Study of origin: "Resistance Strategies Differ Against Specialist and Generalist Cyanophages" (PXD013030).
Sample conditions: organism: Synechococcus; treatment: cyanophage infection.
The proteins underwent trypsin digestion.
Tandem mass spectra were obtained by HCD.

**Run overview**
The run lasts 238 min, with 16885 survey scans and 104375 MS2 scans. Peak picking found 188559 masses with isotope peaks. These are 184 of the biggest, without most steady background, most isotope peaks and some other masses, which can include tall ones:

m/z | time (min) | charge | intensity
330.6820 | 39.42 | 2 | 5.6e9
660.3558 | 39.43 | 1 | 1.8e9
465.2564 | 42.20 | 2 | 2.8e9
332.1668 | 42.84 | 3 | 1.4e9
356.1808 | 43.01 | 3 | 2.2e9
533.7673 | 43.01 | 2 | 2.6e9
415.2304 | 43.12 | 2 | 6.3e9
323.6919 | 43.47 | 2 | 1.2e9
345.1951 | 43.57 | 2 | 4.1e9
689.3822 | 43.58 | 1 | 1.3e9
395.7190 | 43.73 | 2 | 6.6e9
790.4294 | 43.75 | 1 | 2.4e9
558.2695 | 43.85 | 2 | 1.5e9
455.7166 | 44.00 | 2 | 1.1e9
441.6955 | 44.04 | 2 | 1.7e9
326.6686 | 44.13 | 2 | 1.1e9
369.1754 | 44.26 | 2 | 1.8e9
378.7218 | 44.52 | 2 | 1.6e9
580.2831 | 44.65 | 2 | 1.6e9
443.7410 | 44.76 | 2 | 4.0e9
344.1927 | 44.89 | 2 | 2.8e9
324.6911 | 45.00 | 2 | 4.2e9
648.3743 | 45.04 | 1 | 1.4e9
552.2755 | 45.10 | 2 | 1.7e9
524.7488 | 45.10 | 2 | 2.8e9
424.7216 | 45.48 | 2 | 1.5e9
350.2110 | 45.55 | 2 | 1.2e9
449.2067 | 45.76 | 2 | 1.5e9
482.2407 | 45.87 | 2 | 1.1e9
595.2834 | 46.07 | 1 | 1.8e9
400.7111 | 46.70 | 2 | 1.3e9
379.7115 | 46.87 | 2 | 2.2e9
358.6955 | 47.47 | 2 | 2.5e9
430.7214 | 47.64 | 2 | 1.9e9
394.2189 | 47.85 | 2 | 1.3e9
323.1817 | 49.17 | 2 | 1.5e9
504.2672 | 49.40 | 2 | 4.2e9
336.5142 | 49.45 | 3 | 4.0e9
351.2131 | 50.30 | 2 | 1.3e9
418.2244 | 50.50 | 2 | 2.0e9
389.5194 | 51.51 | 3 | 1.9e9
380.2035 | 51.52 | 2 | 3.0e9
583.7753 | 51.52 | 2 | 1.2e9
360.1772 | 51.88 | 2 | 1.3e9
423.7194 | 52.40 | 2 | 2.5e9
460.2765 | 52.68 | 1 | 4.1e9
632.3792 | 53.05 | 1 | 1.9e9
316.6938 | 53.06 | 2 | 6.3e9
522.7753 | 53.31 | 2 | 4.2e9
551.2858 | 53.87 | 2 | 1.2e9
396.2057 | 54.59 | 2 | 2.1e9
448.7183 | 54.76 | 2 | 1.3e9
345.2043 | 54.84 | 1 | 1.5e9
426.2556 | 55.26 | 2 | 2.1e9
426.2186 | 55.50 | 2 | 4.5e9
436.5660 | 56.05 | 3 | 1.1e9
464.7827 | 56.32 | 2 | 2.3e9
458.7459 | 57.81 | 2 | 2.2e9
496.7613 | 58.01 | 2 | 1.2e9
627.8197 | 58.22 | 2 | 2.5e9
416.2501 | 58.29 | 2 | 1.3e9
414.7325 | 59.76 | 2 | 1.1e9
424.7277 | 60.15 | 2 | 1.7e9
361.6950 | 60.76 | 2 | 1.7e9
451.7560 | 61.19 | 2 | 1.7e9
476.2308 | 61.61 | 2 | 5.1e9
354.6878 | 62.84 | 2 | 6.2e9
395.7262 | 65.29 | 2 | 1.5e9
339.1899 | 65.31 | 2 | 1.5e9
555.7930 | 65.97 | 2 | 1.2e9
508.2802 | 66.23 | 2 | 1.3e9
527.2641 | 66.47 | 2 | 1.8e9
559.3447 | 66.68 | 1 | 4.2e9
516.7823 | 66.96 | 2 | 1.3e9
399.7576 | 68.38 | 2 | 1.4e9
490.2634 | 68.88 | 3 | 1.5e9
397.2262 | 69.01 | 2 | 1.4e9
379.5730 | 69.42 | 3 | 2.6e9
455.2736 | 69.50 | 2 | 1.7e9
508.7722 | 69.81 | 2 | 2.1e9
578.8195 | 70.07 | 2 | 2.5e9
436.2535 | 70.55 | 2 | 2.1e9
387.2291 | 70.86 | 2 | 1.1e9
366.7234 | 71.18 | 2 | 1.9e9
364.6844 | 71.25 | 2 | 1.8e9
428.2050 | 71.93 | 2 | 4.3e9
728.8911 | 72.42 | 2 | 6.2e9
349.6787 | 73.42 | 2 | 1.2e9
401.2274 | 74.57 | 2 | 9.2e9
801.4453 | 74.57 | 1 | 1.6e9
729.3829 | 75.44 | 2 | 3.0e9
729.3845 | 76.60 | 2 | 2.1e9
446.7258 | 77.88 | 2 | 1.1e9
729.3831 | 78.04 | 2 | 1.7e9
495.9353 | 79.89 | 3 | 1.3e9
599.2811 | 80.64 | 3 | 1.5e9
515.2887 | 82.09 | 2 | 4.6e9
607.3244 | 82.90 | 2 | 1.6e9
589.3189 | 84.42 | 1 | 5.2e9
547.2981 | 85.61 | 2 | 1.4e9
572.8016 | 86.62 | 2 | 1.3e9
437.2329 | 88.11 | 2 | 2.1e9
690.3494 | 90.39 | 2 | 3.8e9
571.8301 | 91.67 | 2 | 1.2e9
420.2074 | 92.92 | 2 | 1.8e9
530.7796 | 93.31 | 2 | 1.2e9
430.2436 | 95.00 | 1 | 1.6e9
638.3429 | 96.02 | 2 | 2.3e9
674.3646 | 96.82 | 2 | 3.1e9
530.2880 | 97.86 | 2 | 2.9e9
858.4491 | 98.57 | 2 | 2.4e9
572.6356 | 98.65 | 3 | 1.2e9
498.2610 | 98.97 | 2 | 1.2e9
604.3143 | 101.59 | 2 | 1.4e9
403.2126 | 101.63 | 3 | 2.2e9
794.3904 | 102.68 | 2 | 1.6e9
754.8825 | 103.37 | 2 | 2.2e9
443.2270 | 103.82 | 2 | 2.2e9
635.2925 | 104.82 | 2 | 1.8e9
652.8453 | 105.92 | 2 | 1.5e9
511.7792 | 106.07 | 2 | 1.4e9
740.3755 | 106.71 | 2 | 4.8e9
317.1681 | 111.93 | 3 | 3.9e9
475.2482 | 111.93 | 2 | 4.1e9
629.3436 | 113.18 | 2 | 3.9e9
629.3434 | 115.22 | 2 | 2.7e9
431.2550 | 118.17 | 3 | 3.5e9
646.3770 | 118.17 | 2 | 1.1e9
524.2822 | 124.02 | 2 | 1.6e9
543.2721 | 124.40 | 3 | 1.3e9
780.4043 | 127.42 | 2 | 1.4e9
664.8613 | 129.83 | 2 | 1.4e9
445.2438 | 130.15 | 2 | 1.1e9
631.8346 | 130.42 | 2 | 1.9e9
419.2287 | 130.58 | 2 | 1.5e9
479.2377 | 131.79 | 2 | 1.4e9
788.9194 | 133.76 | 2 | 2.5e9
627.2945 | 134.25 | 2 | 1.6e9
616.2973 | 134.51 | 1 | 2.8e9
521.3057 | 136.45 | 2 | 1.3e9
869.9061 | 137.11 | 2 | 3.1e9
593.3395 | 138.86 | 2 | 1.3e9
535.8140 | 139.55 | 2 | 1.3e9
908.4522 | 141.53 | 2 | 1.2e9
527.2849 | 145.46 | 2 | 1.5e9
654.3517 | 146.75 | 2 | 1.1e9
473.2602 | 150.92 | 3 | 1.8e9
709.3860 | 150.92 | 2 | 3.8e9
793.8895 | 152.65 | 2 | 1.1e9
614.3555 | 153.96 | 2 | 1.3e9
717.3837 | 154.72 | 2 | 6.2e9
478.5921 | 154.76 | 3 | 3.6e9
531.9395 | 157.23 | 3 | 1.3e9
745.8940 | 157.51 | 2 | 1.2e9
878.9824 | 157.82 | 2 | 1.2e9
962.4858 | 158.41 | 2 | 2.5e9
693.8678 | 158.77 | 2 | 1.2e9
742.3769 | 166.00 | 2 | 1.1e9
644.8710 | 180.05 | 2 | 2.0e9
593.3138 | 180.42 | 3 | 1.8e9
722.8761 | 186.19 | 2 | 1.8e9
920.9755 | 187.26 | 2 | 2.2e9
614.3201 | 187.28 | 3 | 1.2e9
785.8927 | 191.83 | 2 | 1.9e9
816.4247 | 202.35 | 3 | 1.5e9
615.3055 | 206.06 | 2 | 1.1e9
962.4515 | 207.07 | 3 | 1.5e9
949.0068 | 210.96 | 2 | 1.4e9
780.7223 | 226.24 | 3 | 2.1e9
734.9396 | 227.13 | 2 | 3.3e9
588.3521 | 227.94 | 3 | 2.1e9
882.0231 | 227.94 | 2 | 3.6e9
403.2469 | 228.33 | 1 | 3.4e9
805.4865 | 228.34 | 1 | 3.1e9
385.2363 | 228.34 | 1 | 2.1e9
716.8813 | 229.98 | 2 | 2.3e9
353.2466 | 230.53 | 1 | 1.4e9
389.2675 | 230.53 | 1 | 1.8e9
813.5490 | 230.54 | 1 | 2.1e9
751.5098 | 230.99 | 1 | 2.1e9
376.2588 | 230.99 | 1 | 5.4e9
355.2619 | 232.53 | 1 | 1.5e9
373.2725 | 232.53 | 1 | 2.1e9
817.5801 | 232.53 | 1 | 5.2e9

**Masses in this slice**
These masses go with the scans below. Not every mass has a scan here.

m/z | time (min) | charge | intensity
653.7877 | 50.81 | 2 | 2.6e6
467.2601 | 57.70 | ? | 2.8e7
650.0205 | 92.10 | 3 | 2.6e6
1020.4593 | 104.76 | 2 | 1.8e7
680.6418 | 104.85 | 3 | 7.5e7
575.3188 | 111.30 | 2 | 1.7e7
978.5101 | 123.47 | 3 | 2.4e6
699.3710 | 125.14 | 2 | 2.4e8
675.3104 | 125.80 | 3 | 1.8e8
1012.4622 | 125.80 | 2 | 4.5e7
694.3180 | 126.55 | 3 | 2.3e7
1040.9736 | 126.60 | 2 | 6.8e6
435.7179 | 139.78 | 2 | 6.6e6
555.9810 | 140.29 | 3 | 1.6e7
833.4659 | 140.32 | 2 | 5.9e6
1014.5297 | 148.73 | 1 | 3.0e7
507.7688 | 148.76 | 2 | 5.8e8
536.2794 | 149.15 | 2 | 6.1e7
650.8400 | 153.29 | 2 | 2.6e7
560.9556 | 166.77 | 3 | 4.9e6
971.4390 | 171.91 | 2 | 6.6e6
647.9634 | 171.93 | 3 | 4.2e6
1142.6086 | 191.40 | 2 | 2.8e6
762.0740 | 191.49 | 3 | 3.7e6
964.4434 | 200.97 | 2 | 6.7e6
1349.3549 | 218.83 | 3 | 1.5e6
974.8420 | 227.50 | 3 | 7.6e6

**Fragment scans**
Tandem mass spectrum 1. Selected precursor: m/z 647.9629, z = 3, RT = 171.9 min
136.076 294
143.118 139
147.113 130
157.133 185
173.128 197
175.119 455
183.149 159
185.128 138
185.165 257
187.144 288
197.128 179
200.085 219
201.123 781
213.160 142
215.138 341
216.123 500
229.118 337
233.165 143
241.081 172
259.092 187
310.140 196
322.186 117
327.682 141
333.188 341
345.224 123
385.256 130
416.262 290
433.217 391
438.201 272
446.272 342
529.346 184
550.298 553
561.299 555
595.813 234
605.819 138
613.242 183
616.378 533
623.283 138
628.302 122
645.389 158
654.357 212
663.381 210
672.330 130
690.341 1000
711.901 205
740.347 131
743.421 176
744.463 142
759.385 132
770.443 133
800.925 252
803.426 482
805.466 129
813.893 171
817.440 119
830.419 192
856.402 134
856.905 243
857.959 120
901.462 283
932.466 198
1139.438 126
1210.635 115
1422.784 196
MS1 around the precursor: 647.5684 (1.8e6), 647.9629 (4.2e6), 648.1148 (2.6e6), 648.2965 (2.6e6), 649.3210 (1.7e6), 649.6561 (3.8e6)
Peak labels:
175.119,y1
333.188,y3
446.272,y4
561.299,y5
690.341,y6
803.426,y7
932.466,y8
201.123,b2
623.283,b6
672.330,y6-18
173.128,a2
Candidates: {"LSM[+15.9949]AGFEEEEIEDLSAR": "secure, 99%"}

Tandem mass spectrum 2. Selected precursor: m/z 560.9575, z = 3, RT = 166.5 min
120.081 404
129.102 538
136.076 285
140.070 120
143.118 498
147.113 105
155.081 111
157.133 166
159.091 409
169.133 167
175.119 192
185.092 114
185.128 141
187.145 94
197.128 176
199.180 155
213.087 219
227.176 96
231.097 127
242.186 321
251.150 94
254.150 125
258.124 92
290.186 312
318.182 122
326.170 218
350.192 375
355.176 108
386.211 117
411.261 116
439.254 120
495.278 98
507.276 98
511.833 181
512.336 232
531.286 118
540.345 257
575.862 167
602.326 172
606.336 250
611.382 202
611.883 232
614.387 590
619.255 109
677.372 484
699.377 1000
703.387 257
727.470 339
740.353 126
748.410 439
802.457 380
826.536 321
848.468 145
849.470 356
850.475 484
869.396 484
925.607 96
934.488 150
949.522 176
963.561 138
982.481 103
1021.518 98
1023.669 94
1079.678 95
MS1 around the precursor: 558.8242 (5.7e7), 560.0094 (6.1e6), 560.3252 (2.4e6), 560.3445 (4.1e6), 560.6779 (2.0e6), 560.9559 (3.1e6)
Peak labels:
175.119,y1
531.286,y4
602.326,y5
699.377,y6
350.192,y6^2+
251.150,b2
740.353,b7
869.396,b8
982.481,b9
619.255,int(PFMGGE)
120.081,imm. F
Candidates: {"HLPFMGGELPAELNR": "secure, 99%"}

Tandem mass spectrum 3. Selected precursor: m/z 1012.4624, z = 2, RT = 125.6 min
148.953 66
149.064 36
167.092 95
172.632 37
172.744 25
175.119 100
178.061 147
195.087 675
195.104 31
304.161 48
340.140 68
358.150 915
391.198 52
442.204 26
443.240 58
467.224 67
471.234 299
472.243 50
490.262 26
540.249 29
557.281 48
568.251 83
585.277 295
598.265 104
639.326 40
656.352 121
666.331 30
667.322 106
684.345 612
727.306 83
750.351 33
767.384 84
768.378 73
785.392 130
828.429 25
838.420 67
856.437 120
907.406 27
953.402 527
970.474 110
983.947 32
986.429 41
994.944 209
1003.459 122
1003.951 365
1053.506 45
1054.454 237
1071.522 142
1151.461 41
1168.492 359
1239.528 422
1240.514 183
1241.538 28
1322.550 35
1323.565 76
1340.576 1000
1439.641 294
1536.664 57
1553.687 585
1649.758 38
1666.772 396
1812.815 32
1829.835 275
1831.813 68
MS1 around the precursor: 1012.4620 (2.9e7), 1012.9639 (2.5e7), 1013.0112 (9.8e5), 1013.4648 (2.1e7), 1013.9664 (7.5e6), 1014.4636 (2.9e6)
Peak labels:
175.119,y1
304.161,y2
467.224,y3
598.265,y4
727.306,y5
953.402,y7
1054.454,y8
1168.492,y9
1239.528,y10
1340.576,y11
1439.641,y12
1553.687,y13
1666.772,y14
1829.835,y15
983.947,y16^2+
195.087,b2
358.150,b3
471.234,b4
585.277,b5
684.345,b6
785.392,b7
856.437,b8
970.474,b9
1071.522,b10
1151.461,y9-17
1536.664,y13-17
1649.758,y14-17
1812.815,y15-17
340.140,b3-18
568.251,b5-17
666.331,b6-18
667.322,b6-17
767.384,b7-18
838.420,b8-18
1053.506,b10-18
167.092,a2
443.240,a4
557.281,a5
656.352,a6
828.429,a8
1003.459,parent-18^2+
1003.951,parent-17^2+
391.198,int(YLN)
490.262,int(YLNV)
Candidates: {"GHYLNVTANTPEEMYER": "secure, 99%"}

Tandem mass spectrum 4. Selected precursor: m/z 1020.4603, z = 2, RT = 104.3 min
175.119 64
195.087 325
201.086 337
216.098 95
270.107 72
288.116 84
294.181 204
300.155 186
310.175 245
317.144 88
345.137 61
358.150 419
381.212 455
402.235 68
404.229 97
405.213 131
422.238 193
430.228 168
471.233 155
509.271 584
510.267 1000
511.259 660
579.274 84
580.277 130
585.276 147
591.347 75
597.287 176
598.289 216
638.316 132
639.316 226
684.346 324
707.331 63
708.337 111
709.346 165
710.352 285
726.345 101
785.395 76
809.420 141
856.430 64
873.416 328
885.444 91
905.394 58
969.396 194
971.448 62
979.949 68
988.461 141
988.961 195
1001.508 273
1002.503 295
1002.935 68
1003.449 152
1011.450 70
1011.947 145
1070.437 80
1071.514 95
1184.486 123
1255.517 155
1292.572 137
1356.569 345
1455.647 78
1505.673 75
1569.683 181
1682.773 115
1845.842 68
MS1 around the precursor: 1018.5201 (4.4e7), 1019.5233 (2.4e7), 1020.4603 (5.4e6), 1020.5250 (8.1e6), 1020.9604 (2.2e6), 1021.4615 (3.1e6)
Compared with scan 3, the neutral mass is about 16.00 Da heavier. Recurring here: that scan's b3, b4, b5, b6, b7, b8, b10 and y1. Moved by the same mass: that scan's y7 to 969.396, y8 to 1070.437, y9 to 1184.486, y10 to 1255.517, y11 to 1356.569.
Peak labels:
175.119,y1
969.396,y7
1070.437,y8
1184.486,y9
1255.517,y10
1356.569,y11
1455.647,y12
1569.683,y13
1682.773,y14
1845.842,y15
195.087,b2
358.150,b3
471.233,b4
585.276,b5
684.346,b6
785.395,b7
856.430,b8
1071.514,b10
905.394,y7-64
1292.572,y11-64
988.461,parent-64^2+
1011.450,parent-18^2+
1011.947,parent-17^2+
988.961,parent-64^2+ M+1
Candidates: {"GHYLNVTANTPEEM[+15.9949]YER": "secure, 99%"}

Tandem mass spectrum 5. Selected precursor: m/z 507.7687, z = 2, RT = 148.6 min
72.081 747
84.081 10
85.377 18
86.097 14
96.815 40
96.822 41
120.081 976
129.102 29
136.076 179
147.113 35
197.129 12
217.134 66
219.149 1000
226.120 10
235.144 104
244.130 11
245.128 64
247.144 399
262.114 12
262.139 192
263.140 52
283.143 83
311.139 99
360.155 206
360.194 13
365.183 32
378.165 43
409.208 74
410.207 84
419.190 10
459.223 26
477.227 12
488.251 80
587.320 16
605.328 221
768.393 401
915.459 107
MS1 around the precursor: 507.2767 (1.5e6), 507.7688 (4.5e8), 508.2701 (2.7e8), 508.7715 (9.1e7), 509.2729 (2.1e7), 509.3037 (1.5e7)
Peak labels:
147.113,y1
262.139,y2
409.208,y3
605.328,y5
768.393,y6
915.459,y7
247.144,b2
410.207,b3
129.102,y1-18
244.130,y2-18
488.251,y4-18
587.320,y5-18
219.149,a2
197.129,int(VP)
217.134,int(PF-28)
235.144,int(YV-28)
245.128,int(PF)
263.140,int(YV)
283.143,int(FY-28)
311.139,int(FY)
360.155,int(PFD)
360.194,int(YVP)
459.223,int(VPFD)
72.081,imm. V
84.081,imm. K-17
120.081,imm. F
136.076,imm. Y
Candidates: {"VFYVPFDK": "secure, 99%"}

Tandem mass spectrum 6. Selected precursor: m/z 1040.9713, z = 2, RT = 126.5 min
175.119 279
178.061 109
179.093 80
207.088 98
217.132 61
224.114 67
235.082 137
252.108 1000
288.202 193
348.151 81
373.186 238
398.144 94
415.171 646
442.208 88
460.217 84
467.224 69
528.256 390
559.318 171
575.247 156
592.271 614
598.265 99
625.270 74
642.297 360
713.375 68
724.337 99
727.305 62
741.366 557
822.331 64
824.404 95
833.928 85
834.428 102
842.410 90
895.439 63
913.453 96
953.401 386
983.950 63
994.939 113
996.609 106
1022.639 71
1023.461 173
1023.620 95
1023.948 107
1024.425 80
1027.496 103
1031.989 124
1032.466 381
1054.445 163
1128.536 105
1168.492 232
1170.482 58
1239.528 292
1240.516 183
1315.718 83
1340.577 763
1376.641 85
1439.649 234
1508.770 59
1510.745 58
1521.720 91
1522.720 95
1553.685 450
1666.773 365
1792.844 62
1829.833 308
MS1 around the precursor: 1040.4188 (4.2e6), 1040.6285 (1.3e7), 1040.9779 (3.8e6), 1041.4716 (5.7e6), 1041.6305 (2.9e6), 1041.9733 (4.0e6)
Against scan 3, this peptide measures about 57.02 Da heavier. Shared peaks include that scan's y9, y10, y11, y12, y13, y14, y15 and y16^2+. Moved by the same mass: that scan's b2 to 252.108, b3 to 415.171, b4 to 528.256, b5 to 642.297, b6 to 741.366.
Peak labels:
175.119,y1
467.224,y3
598.265,y4
727.305,y5
953.401,y7
1054.445,y8
1168.492,y9
1239.528,y10
1340.577,y11
1439.649,y12
1553.685,y13
1666.773,y14
1829.833,y15
983.950,y16^2+
252.108,b2
415.171,b3
528.256,b4
642.297,b5
741.366,b6
842.410,b7
913.453,b8
1027.496,b9
1128.536,b10
625.270,b5-17
724.337,b6-17
824.404,b7-18
895.439,b8-18
224.114,a2
713.375,a6
1032.466,parent-17^2+
Candidates: {"[+57.0215]-GHYLNVTANTPEEMYER": "probable, 85%"}

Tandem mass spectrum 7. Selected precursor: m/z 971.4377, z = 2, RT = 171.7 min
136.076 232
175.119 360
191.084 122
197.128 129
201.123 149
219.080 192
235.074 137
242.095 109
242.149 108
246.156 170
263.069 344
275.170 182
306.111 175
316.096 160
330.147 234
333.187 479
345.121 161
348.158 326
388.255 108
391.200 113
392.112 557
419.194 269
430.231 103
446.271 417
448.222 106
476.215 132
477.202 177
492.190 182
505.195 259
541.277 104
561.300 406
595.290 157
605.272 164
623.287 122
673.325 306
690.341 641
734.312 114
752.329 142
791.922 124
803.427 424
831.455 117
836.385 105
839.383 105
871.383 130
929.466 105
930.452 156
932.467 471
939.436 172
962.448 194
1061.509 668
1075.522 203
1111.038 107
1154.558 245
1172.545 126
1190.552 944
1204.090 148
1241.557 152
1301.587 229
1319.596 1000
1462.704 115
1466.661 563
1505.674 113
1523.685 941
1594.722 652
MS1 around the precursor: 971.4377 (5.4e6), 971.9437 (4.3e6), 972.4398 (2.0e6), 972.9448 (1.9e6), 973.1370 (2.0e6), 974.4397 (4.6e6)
Same neutral mass as scan 1, in a different charge state and at about the same time. Shared peaks include scan 1's b6, y1, y3, y4, y5, y6, y7 and y8.
Peak labels:
175.119,y1
246.156,y2
333.187,y3
446.271,y4
561.300,y5
690.341,y6
803.427,y7
932.467,y8
1061.509,y9
1190.552,y10
1319.596,y11
1466.661,y12
1523.685,y13
1594.722,y14
871.383,y15^2+
201.123,b2
348.158,b3
419.194,b4
476.215,b5
623.287,b6
752.329,b7
1172.545,y10-18
1301.587,y11-18
1505.674,y13-18
839.383,y15-64^2+
330.147,b3-18
605.272,b6-18
734.312,b7-18
391.200,a4
448.222,a5
595.290,a6
939.436,parent-64^2+
191.084,int(M[+15.9949]A-28)
219.080,int(M[+15.9949]A)
235.074,int(SM[+15.9949])
306.111,int(SM[+15.9949]A)
Candidates: {"LSM[+15.9949]AGFEEEEIEDLSAR": "secure, 99%"}

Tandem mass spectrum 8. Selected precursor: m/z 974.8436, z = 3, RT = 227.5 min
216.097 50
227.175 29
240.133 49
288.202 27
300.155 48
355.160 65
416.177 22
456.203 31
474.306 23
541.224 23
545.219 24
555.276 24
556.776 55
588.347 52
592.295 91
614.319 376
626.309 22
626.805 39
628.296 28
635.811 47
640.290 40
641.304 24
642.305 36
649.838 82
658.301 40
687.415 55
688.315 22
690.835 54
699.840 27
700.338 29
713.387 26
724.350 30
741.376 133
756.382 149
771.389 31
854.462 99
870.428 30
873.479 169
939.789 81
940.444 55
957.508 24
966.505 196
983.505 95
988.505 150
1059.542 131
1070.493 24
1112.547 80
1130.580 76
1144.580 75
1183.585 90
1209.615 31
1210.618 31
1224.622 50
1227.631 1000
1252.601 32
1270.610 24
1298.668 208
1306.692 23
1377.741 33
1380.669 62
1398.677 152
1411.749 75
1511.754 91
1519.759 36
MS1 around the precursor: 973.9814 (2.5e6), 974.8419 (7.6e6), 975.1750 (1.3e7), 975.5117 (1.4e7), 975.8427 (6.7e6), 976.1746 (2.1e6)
Peak labels:
288.202,y2
474.306,y4
588.347,y5
687.415,y6
873.479,y8
988.505,y9
1059.542,y10
1130.580,y11
1227.631,y12
614.319,y12^2+
1298.668,y13
649.838,y13^2+
1411.749,y14
642.305,b6
741.376,b7
854.462,b8
983.505,b9
1112.547,b10
1183.585,b11
1270.610,b12
1398.677,b13
1511.754,b14
1209.615,y12-18
724.350,b7-17
1252.601,b12-18
1380.669,b13-18
713.387,a7
216.097,int(SQ)
227.175,int(LL)
240.133,int(APA)
355.160,int(PAAD)
416.177,int(EASQ)
541.224,int(PAADGE)
1210.618,y12-18 M+1
Candidates: {"LGLDDQVLEEASQLLAPAADGEVNSVIR": "secure, 99%"}

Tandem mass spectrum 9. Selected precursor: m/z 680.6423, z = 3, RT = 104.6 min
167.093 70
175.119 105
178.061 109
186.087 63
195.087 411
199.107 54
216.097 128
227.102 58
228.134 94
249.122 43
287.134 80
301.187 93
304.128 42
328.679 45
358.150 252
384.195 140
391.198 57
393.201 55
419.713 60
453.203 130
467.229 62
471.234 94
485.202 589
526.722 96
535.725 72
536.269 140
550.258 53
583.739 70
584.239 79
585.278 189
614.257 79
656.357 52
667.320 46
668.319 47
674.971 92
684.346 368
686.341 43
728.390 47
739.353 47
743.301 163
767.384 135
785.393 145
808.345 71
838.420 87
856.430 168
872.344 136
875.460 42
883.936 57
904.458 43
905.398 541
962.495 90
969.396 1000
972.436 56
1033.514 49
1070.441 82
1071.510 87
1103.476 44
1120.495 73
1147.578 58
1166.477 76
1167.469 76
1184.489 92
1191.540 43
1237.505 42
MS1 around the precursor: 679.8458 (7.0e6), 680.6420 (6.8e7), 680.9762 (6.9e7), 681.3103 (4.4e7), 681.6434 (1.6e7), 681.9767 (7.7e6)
Same neutral mass as scan 4, at another charge and at about the same time. Recurring here: that scan's b5, b6, b7, b8, y1, y7, y8 and y9.
Peak labels:
175.119,y1
467.229,y3
614.257,y4
743.301,y5
872.344,y6
969.396,y7
485.202,y7^2+
1070.441,y8
535.725,y8^2+
1184.489,y9
195.087,b2
358.150,b3
471.234,b4
585.278,b5
684.346,b6
785.393,b7
393.201,b7^2+
856.430,b8
536.269,b10^2+
287.134,y2-17
550.258,y4-64
808.345,y6-64
905.398,y7-64
453.203,y7-64^2+
526.722,y8-18^2+
1120.495,y9-64
1166.477,y9-18
1167.469,y9-17
583.739,y9-18^2+
584.239,y9-17^2+
1237.505,y10-18
667.320,b6-17
767.384,b7-18
384.195,b7-18^2+
838.420,b8-18
419.713,b8-18^2+
167.093,a2
674.971,parent-17^3+
186.087,int(AN)
199.107,int(TP)
216.097,int(NT)
227.102,int(PE)
228.134,int(LN)
391.198,int(YLN)
Candidates: {"GHYLNVTANTPEEM[+15.9949]YER": "secure, 99%"}

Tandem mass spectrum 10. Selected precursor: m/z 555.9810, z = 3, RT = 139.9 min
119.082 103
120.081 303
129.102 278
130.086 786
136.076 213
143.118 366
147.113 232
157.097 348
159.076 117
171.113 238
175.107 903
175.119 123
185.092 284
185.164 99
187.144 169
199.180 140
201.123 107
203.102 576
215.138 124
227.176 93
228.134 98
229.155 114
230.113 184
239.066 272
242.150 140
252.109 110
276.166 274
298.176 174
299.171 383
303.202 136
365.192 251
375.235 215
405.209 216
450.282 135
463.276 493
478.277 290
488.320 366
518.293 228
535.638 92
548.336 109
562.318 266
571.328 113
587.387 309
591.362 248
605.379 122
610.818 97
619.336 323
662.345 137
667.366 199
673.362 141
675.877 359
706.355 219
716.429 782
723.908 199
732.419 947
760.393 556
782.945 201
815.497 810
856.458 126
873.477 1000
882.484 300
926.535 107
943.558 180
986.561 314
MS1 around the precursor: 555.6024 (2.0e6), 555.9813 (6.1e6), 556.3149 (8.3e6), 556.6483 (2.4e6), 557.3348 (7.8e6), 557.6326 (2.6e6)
Peak labels:
147.113,y1
303.202,y3
673.362,y6
760.393,y7
873.477,y8
986.561,y9
562.318,y10^2+
619.336,y11^2+
675.877,y12^2+
732.419,y13^2+
782.945,y14^2+
203.102,b2
129.102,y1-18
130.086,y1-17
229.155,y2-17
856.458,y8-17
610.818,y11-17^2+
667.366,y12-17^2+
723.908,y13-17^2+
185.092,b2-18
298.176,b3-18
175.107,a2
157.097,int(GV)
187.144,int(TL-28)
199.180,int(LL-28)
201.123,int(LS)
215.138,int(TL)
227.176,int(LL)
228.134,int(LN)
252.109,int(NH)
365.192,int(LNH)
478.277,int(LLNH)
Candidates: {"TTLLNHILSNQQGVK": "secure, 99%"}

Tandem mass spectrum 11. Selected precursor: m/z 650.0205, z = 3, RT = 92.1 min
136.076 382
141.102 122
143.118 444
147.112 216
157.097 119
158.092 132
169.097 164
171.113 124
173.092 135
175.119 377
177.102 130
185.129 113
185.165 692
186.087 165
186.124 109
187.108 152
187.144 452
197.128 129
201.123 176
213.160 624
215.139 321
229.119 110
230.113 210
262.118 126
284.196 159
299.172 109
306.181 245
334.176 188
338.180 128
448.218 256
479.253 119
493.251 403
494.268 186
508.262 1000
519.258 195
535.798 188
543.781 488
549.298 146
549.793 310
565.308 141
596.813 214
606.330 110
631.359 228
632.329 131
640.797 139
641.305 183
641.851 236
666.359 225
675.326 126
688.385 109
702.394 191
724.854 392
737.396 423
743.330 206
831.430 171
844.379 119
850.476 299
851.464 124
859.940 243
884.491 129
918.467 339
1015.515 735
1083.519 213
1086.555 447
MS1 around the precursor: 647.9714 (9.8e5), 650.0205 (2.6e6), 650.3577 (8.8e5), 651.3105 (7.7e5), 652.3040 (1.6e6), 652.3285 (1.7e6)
Peak labels:
175.119,y1
338.180,y2
494.268,y4
565.308,y5
666.359,y6
737.396,y7
850.476,y8
213.160,b2
493.251,b9^2+
549.793,b10^2+
606.330,b11^2+
641.851,b12^2+
158.092,y1-17
859.940,y16-17^2+
185.165,a2
230.113,int(TAG)
299.172,int(NAL)
136.076,imm. Y
Candidates: {"IVQQGHHNALIATAGVYR": "secure, 99%"}

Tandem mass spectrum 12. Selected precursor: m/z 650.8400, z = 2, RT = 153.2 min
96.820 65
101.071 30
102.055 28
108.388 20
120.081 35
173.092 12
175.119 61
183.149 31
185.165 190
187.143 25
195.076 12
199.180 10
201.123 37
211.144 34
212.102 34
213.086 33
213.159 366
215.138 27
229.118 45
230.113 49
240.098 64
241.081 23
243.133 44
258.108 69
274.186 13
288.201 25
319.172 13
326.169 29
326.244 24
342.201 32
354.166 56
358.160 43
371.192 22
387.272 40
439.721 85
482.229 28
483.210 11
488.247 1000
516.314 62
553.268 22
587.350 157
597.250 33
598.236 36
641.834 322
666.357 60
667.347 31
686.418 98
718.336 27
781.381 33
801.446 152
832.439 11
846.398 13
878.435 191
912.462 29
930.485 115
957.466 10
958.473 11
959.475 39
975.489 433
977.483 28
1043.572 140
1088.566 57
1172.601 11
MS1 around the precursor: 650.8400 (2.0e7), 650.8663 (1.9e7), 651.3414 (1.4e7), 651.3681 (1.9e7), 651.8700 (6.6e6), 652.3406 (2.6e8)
Peak labels:
175.119,y1
274.186,y2
387.272,y3
516.314,y4
587.350,y5
686.418,y6
801.446,y7
930.485,y8
1043.572,y9
258.108,b2
371.192,b3
240.098,b2-18
241.081,b2-17
354.166,b3-17
482.229,b4-18
483.210,b4-17
597.250,b5-18
598.236,b5-17
101.071,a1
230.113,a2
641.834,parent-18^2+
342.201,int(ELV)
358.160,int(LED)
102.055,imm. E
Candidates: {"QELEDVAELVR": "secure, 99%"}
Probable co-eluting peptide: LVIPPDLAYGSR, charge 2, m/z 650.87; its peaks: b2 213.159, y3 319.172, b3 326.244, y5 553.268, y6 666.357, y7 781.381, y8 878.435, y9 975.489, y10 1088.566

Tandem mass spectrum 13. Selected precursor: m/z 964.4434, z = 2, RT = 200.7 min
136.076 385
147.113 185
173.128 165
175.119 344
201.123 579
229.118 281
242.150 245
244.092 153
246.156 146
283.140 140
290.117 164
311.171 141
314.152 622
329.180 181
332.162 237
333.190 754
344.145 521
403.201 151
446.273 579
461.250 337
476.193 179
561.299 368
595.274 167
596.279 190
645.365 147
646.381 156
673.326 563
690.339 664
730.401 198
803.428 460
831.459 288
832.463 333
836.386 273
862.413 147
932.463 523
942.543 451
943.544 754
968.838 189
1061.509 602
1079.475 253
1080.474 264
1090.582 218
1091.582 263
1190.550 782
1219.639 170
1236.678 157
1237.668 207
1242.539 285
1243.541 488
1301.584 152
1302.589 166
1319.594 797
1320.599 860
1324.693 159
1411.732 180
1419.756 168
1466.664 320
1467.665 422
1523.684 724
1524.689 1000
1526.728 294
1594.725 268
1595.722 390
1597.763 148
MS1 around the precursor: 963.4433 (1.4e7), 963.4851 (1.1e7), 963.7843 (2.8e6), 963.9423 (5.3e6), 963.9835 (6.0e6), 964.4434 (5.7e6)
Peak labels:
175.119,y1
246.156,y2
333.190,y3
446.273,y4
561.299,y5
690.339,y6
803.428,y7
932.463,y8
1061.509,y9
1190.550,y10
1319.594,y11
1466.664,y12
1523.684,y13
1594.725,y14
201.123,b2
332.162,b3
403.201,b4
1301.584,y11-18
314.152,b3-18
173.128,a2
229.118,int(DL)
290.117,int(SMA)
1302.589,y11-18 M+1
1320.599,y11 M+1
1467.665,y12 M+1
1524.689,y13 M+1
1595.722,y14 M+1
Candidates: {"LSMAGFEEEEIEDLSAR with an M+2 precursor": "secure, 99%"}

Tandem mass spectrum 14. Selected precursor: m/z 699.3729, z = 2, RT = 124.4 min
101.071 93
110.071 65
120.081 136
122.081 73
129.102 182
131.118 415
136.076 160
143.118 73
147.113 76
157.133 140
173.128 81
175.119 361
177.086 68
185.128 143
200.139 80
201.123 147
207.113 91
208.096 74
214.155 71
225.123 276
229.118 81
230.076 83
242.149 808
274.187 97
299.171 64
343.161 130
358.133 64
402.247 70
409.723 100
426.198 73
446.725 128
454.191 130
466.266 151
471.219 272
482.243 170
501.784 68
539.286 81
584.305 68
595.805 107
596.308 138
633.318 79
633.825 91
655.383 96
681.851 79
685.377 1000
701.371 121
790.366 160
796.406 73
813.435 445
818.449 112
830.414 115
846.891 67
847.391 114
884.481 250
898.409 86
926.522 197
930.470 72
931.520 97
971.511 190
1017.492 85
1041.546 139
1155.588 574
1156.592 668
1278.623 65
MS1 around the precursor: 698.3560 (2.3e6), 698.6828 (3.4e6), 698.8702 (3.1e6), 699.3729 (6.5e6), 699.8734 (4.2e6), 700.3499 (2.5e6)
Peak labels:
175.119,y1
884.481,y8
971.511,y9
1156.592,y11
242.149,b2
299.171,b3
633.825,y12-18^2+
225.123,b2-17
214.155,a2
101.071,imm. Q
Candidates: {"LQGQSPDLAEALR": "probable, 90%"}
Probable co-eluting peptide: LQNDIQPWQVR, charge 2, m/z 698.87; its peaks: y2 274.187, y3 402.247, b4 471.219, b5 584.305, y5 685.377, y6 813.435, y7 926.522, y8 1041.546, y9 1155.588

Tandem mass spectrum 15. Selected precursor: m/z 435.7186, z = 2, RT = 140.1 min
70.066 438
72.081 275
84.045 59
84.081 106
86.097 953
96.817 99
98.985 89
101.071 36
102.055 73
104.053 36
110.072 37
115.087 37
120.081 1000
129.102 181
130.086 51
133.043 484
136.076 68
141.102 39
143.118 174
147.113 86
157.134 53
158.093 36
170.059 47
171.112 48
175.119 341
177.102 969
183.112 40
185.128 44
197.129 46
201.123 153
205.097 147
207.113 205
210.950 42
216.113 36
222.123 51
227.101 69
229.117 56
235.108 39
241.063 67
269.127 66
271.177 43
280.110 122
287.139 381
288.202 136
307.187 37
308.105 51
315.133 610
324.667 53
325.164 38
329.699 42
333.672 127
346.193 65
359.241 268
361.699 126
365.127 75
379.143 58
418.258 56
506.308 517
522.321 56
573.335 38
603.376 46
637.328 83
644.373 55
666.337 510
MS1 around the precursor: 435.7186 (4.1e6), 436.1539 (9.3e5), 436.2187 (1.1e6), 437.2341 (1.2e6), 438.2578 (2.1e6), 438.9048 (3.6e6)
Peak labels:
175.119,y1
288.202,y2
359.241,y3
506.308,y4
666.337,y5
333.672,y5^2+
205.097,b2
365.127,b3
158.093,y1-17
271.177,y2-17
177.102,a2
157.134,int(AI-28)
185.128,int(AI)
280.110,int(FC[+57.0215]-28)
308.105,int(FC[+57.0215])
379.143,int(C[+57.0215]FA)
86.097,imm. L/I
120.081,imm. F
133.043,imm. C(cam)
Candidates: {"GFC[+57.0215]FAIR": "secure, 98%"}

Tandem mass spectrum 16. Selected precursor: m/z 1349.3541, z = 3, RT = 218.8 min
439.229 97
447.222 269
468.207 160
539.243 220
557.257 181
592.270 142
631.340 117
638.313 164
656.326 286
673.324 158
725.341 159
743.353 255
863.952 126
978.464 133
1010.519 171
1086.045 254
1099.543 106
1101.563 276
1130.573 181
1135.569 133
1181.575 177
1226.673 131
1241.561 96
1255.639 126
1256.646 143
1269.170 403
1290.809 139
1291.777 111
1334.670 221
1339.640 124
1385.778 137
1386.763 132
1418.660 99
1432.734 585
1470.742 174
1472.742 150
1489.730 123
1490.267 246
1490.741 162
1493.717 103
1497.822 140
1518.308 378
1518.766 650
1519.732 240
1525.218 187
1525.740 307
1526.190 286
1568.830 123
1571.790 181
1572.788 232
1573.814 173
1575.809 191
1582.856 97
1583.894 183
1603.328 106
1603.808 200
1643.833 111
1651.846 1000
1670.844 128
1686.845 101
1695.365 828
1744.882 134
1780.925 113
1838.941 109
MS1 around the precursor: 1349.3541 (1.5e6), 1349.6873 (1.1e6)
Peak labels:
1385.778,y11
863.952,y14^2+
1086.045,y18^2+
1135.569,y19^2+
1269.170,y22^2+
1334.670,y23^2+
1432.734,y25^2+
1603.328,y29^2+
1651.846,y30^2+
1695.365,y31^2+
1744.882,y32^2+
557.257,b5
656.326,b6
743.353,b7
1010.519,b10
1181.575,b12
1838.941,y15-17
468.207,b4-18
539.243,b5-18
638.313,b6-18
725.341,b7-18
1490.741,b15-18
1686.845,b17-18
439.229,int(PGLGN)
Candidates: {"EQLDAVSPGLGNPVMPVAVSVEEPEDEREELLVTLQR with an M+1 precursor": "probable, 90%"}

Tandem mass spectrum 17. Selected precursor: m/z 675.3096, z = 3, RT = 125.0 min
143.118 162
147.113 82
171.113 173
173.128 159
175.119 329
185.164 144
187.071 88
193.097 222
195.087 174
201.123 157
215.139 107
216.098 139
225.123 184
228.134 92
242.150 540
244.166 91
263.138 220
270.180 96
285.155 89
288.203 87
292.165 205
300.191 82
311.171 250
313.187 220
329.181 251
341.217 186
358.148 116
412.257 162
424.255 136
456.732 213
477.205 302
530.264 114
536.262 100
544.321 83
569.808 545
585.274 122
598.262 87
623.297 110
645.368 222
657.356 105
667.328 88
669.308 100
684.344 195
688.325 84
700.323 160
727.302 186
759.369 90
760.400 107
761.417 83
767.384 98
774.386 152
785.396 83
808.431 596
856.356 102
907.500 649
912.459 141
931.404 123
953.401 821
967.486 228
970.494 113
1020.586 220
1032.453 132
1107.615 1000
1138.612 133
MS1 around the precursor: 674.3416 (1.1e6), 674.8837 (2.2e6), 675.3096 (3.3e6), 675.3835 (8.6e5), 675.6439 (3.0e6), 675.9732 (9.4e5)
The same neutral mass as scan 3, in a different charge state. Shared peaks include that scan's b3, b5, b6, b7, y1, y4, y5 and y7.
Peak labels:
175.119,y1
598.262,y4
727.302,y5
856.356,y6
953.401,y7
477.205,y7^2+
195.087,b2
358.148,b3
585.274,b5
684.344,b6
785.396,b7
536.262,b10^2+
667.328,b6-17
767.384,b7-18
669.308,parent-18^3+
Candidates: {"GHYLNVTANTPEEMYER": "secure, 99%"}
Probable co-eluting peptide: LQSIVYTQLQR, charge 2, m/z 674.88; its peaks: b2 242.150, b3 329.181, y4 544.321, y5 645.368, y6 808.431, y7 907.500, y8 1020.586, y9 1107.615

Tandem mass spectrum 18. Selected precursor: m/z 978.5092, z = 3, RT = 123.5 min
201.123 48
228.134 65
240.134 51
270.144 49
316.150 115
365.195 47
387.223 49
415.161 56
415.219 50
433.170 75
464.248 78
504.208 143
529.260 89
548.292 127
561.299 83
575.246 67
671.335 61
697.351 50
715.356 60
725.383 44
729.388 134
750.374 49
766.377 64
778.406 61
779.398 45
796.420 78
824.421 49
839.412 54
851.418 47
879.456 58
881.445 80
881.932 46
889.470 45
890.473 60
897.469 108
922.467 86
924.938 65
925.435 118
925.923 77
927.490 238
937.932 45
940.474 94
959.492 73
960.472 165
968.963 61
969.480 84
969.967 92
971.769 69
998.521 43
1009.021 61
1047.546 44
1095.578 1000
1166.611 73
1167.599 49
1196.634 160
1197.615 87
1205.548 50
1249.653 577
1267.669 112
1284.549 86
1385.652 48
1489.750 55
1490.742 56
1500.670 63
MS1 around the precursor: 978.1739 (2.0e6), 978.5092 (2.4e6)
Peak labels:
464.248,y4
561.299,y5
729.388,y7
365.195,y7^2+
927.490,y9
998.521,y10
1095.578,y11
548.292,y11^2+
1196.634,y12
1267.669,y13
201.123,b2
316.150,b3
415.219,b4
529.260,b5
725.383,b7
796.420,b8
897.469,b9
1166.611,b12
1249.653,y13-18
1009.021,y22-18^2+
778.406,b8-18
779.398,b8-17
879.456,b9-18
1047.546,b11-18
387.223,a4
240.134,int(PAA)
270.144,int(ATP)
Candidates: {"TVDVNPVATPATPAASTAATPAPTPAPSTTR with an M+2 precursor": "secure, 99%"}

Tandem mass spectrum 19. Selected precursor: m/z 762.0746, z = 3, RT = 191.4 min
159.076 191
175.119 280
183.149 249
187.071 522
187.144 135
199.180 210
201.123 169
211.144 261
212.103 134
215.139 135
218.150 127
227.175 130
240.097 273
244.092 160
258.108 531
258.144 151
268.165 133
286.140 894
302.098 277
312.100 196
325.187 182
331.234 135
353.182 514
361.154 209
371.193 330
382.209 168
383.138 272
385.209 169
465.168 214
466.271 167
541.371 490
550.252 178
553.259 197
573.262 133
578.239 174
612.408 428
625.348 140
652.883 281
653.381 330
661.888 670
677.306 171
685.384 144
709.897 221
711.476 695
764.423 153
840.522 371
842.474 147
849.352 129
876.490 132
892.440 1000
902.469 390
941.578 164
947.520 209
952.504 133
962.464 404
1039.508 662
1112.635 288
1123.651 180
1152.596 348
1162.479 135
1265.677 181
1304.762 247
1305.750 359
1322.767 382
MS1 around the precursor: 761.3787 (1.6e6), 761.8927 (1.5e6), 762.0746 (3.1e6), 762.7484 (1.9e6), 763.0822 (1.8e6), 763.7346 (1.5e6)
Peak labels:
218.150,y2
331.234,y3
541.371,y5
612.408,y6
711.476,y7
840.522,y8
1112.635,y11
1322.767,y13
661.888,y13^2+
187.071,b2
286.140,b3
385.209,b4
201.123,y2-17
1304.762,y13-18
1305.750,y13-17
652.883,y13-18^2+
553.259,b6-18
159.076,a2
258.144,a3
183.149,int(LP-28)
199.180,int(II-28)
211.144,int(LP)
227.175,int(II)
268.165,int(PLG)
302.098,int(GED)
382.209,int(PLGN)
653.381,y13-18^2+ M+1
Candidates: {"GEVVGEDYLPLGNTEVAPIIAK": "secure, 99%"}

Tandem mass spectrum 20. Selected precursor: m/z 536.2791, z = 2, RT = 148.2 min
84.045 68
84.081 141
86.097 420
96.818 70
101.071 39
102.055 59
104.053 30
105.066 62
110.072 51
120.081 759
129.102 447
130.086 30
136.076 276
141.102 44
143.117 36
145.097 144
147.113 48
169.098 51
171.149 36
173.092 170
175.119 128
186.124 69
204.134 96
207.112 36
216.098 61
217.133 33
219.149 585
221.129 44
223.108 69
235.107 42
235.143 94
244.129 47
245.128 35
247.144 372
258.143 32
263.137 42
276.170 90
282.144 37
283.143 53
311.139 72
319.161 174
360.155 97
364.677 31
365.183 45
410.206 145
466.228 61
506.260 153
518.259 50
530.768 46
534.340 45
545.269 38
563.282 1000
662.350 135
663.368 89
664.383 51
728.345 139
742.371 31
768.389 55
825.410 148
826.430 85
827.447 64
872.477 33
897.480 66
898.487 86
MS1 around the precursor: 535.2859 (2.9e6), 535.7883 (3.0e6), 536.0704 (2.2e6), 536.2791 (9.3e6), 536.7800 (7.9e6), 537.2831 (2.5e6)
Relative to scan 5, this peptide measures about 57.02 Da heavier. Shared peaks include scan 5's b2, b3 and y1. Shifted by that mass: that scan's y2 to 319.161, y3 to 466.228, y5 to 662.350, y6 to 825.410.
Peak labels:
147.113,y1
319.161,y2
466.228,y3
563.282,y4
282.144,y4^2+
662.350,y5
825.410,y6
247.144,b2
410.206,b3
129.102,y1-18
130.086,y1-17
545.269,y4-18
219.149,a2
217.133,int(PF-28)
235.143,int(YV-28)
245.128,int(PF)
263.137,int(YV)
283.143,int(FY-28)
311.139,int(FY)
84.081,imm. K-17
120.081,imm. F
136.076,imm. Y
Candidates: {"VFYVPFD[+57.0215]K": "favoured, 75%"}

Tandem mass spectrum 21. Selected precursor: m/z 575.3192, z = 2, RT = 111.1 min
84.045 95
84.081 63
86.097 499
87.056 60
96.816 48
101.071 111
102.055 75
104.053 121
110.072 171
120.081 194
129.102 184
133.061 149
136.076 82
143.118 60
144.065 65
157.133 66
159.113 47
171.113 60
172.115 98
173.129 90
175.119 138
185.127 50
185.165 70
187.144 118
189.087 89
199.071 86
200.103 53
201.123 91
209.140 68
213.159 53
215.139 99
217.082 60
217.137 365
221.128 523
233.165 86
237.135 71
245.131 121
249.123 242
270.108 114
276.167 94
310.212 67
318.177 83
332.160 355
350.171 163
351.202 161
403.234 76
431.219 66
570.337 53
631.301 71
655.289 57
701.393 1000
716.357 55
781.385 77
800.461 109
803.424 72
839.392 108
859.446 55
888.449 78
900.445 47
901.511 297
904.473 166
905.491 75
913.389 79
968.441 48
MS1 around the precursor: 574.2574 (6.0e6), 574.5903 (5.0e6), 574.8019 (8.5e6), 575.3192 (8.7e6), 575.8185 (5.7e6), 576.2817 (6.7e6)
Peak labels:
175.119,y1
276.167,y2
701.393,y6
351.202,y6^2+
800.461,y7
901.511,y8
249.123,b2
350.171,b3
332.160,b3-18
221.128,a2
173.129,int(TV-28)
189.087,int(ST)
201.123,int(TV)
310.212,int(VPI)
84.045,imm. Q-17
86.097,imm. L/I
101.071,imm. Q
120.081,imm. F
Candidates: {"TFTVPIQSTR": "secure, 98%"}

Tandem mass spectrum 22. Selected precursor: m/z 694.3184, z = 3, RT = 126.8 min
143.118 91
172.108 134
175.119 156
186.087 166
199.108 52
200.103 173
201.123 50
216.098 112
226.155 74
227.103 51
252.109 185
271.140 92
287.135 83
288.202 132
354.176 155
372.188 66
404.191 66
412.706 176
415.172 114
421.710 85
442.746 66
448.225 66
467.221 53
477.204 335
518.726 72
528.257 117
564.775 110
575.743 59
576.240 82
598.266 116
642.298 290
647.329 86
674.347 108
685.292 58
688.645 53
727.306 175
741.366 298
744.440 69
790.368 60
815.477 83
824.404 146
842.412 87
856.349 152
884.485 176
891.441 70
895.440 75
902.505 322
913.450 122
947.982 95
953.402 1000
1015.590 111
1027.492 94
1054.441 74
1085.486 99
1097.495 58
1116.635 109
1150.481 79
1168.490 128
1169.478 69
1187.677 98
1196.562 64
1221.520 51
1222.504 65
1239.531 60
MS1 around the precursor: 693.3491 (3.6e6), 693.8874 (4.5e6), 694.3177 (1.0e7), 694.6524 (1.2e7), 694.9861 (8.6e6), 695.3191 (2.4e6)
The same neutral mass as scan 6, in a different charge state and at about the same time. Shared peaks include that scan's y1, y3, y4, y5, y7, y8, y9 and y10.
Peak labels:
175.119,y1
467.221,y3
598.266,y4
727.306,y5
856.349,y6
953.402,y7
477.204,y7^2+
1054.441,y8
1168.490,y9
1239.531,y10
252.109,b2
415.172,b3
528.257,b4
642.298,b5
741.366,b6
842.412,b7
421.710,b7^2+
913.450,b8
1027.492,b9
564.775,b10^2+
287.135,y2-17
518.726,y8-18^2+
1150.481,y9-18
575.743,y9-18^2+
576.240,y9-17^2+
1221.520,y10-18
1222.504,y10-17
824.404,b7-18
412.706,b7-18^2+
895.440,b8-18
448.225,b8-18^2+
688.645,parent-17^3+
186.087,int(AN)
199.108,int(TP)
201.123,int(VT)
216.098,int(NT)
227.103,int(PE)
Candidates: {"[+57.0215]-GHYLNVTANTPEEMYER": "uncertain, 50%", "GH[+57.0215]YLNVTANTPEEMYER": "outside chance, 25%"}
The doubt is over which residue is modified.

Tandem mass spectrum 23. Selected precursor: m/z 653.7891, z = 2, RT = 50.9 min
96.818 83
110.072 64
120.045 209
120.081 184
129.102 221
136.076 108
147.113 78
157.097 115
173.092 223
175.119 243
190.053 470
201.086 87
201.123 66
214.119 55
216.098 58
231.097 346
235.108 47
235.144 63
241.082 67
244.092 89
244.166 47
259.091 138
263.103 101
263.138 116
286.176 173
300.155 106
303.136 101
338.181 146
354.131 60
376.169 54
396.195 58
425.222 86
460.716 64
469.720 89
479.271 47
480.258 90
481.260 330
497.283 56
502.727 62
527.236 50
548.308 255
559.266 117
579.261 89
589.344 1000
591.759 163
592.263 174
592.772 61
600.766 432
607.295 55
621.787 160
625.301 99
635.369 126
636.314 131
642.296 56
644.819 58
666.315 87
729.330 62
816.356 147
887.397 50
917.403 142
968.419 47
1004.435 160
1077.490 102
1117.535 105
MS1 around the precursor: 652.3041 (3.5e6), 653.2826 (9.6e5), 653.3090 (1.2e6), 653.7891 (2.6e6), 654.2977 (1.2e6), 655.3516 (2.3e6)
Peak labels:
175.119,y1
642.296,y5
729.330,y6
816.356,y7
917.403,y8
1004.435,y9
502.727,y9^2+
1117.535,y10
559.266,y10^2+
190.053,b1
303.136,b2
621.787,parent-64^2+
110.072,imm. H
Candidates: {"[+42.0106]-M[+15.9949]LSTSSSENHR": "secure, 99%"}

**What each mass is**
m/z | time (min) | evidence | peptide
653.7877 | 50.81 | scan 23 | [+42.0106]-M[+15.9949]LSTSSSENHR
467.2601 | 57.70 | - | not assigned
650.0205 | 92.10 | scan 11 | IVQQGHHNALIATAGVYR
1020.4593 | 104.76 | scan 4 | GHYLNVTANTPEEM[+15.9949]YER
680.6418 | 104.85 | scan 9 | GHYLNVTANTPEEM[+15.9949]YER
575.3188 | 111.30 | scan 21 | TFTVPIQSTR
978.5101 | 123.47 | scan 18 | TVDVNPVATPATPAASTAATPAPTPAPSTTR with an M+2 precursor
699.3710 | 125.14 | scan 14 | LQGQSPDLAEALR
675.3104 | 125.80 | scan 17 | GHYLNVTANTPEEMYER
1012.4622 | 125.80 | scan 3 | GHYLNVTANTPEEMYER
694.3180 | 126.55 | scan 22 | [+57.0215]-GHYLNVTANTPEEMYER (uncertain)
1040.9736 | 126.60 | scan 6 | [+57.0215]-GHYLNVTANTPEEMYER
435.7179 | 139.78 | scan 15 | GFC[+57.0215]FAIR
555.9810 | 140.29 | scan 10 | TTLLNHILSNQQGVK
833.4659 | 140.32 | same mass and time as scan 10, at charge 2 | TTLLNHILSNQQGVK
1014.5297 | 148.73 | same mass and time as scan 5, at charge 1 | VFYVPFDK
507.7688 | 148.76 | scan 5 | VFYVPFDK
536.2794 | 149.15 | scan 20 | VFYVPFD[+57.0215]K (uncertain)
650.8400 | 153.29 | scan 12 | QELEDVAELVR
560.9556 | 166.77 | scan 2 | HLPFMGGELPAELNR
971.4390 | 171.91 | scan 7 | LSM[+15.9949]AGFEEEEIEDLSAR
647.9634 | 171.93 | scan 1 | LSM[+15.9949]AGFEEEEIEDLSAR
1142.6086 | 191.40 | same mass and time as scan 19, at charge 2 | GEVVGEDYLPLGNTEVAPIIAK
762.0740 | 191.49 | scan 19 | GEVVGEDYLPLGNTEVAPIIAK
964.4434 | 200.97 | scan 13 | LSMAGFEEEEIEDLSAR with an M+2 precursor
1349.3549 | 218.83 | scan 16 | EQLDAVSPGLGNPVMPVAVSVEEPEDEREELLVTLQR with an M+1 precursor
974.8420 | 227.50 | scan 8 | LGLDDQVLEEASQLLAPAADGEVNSVIR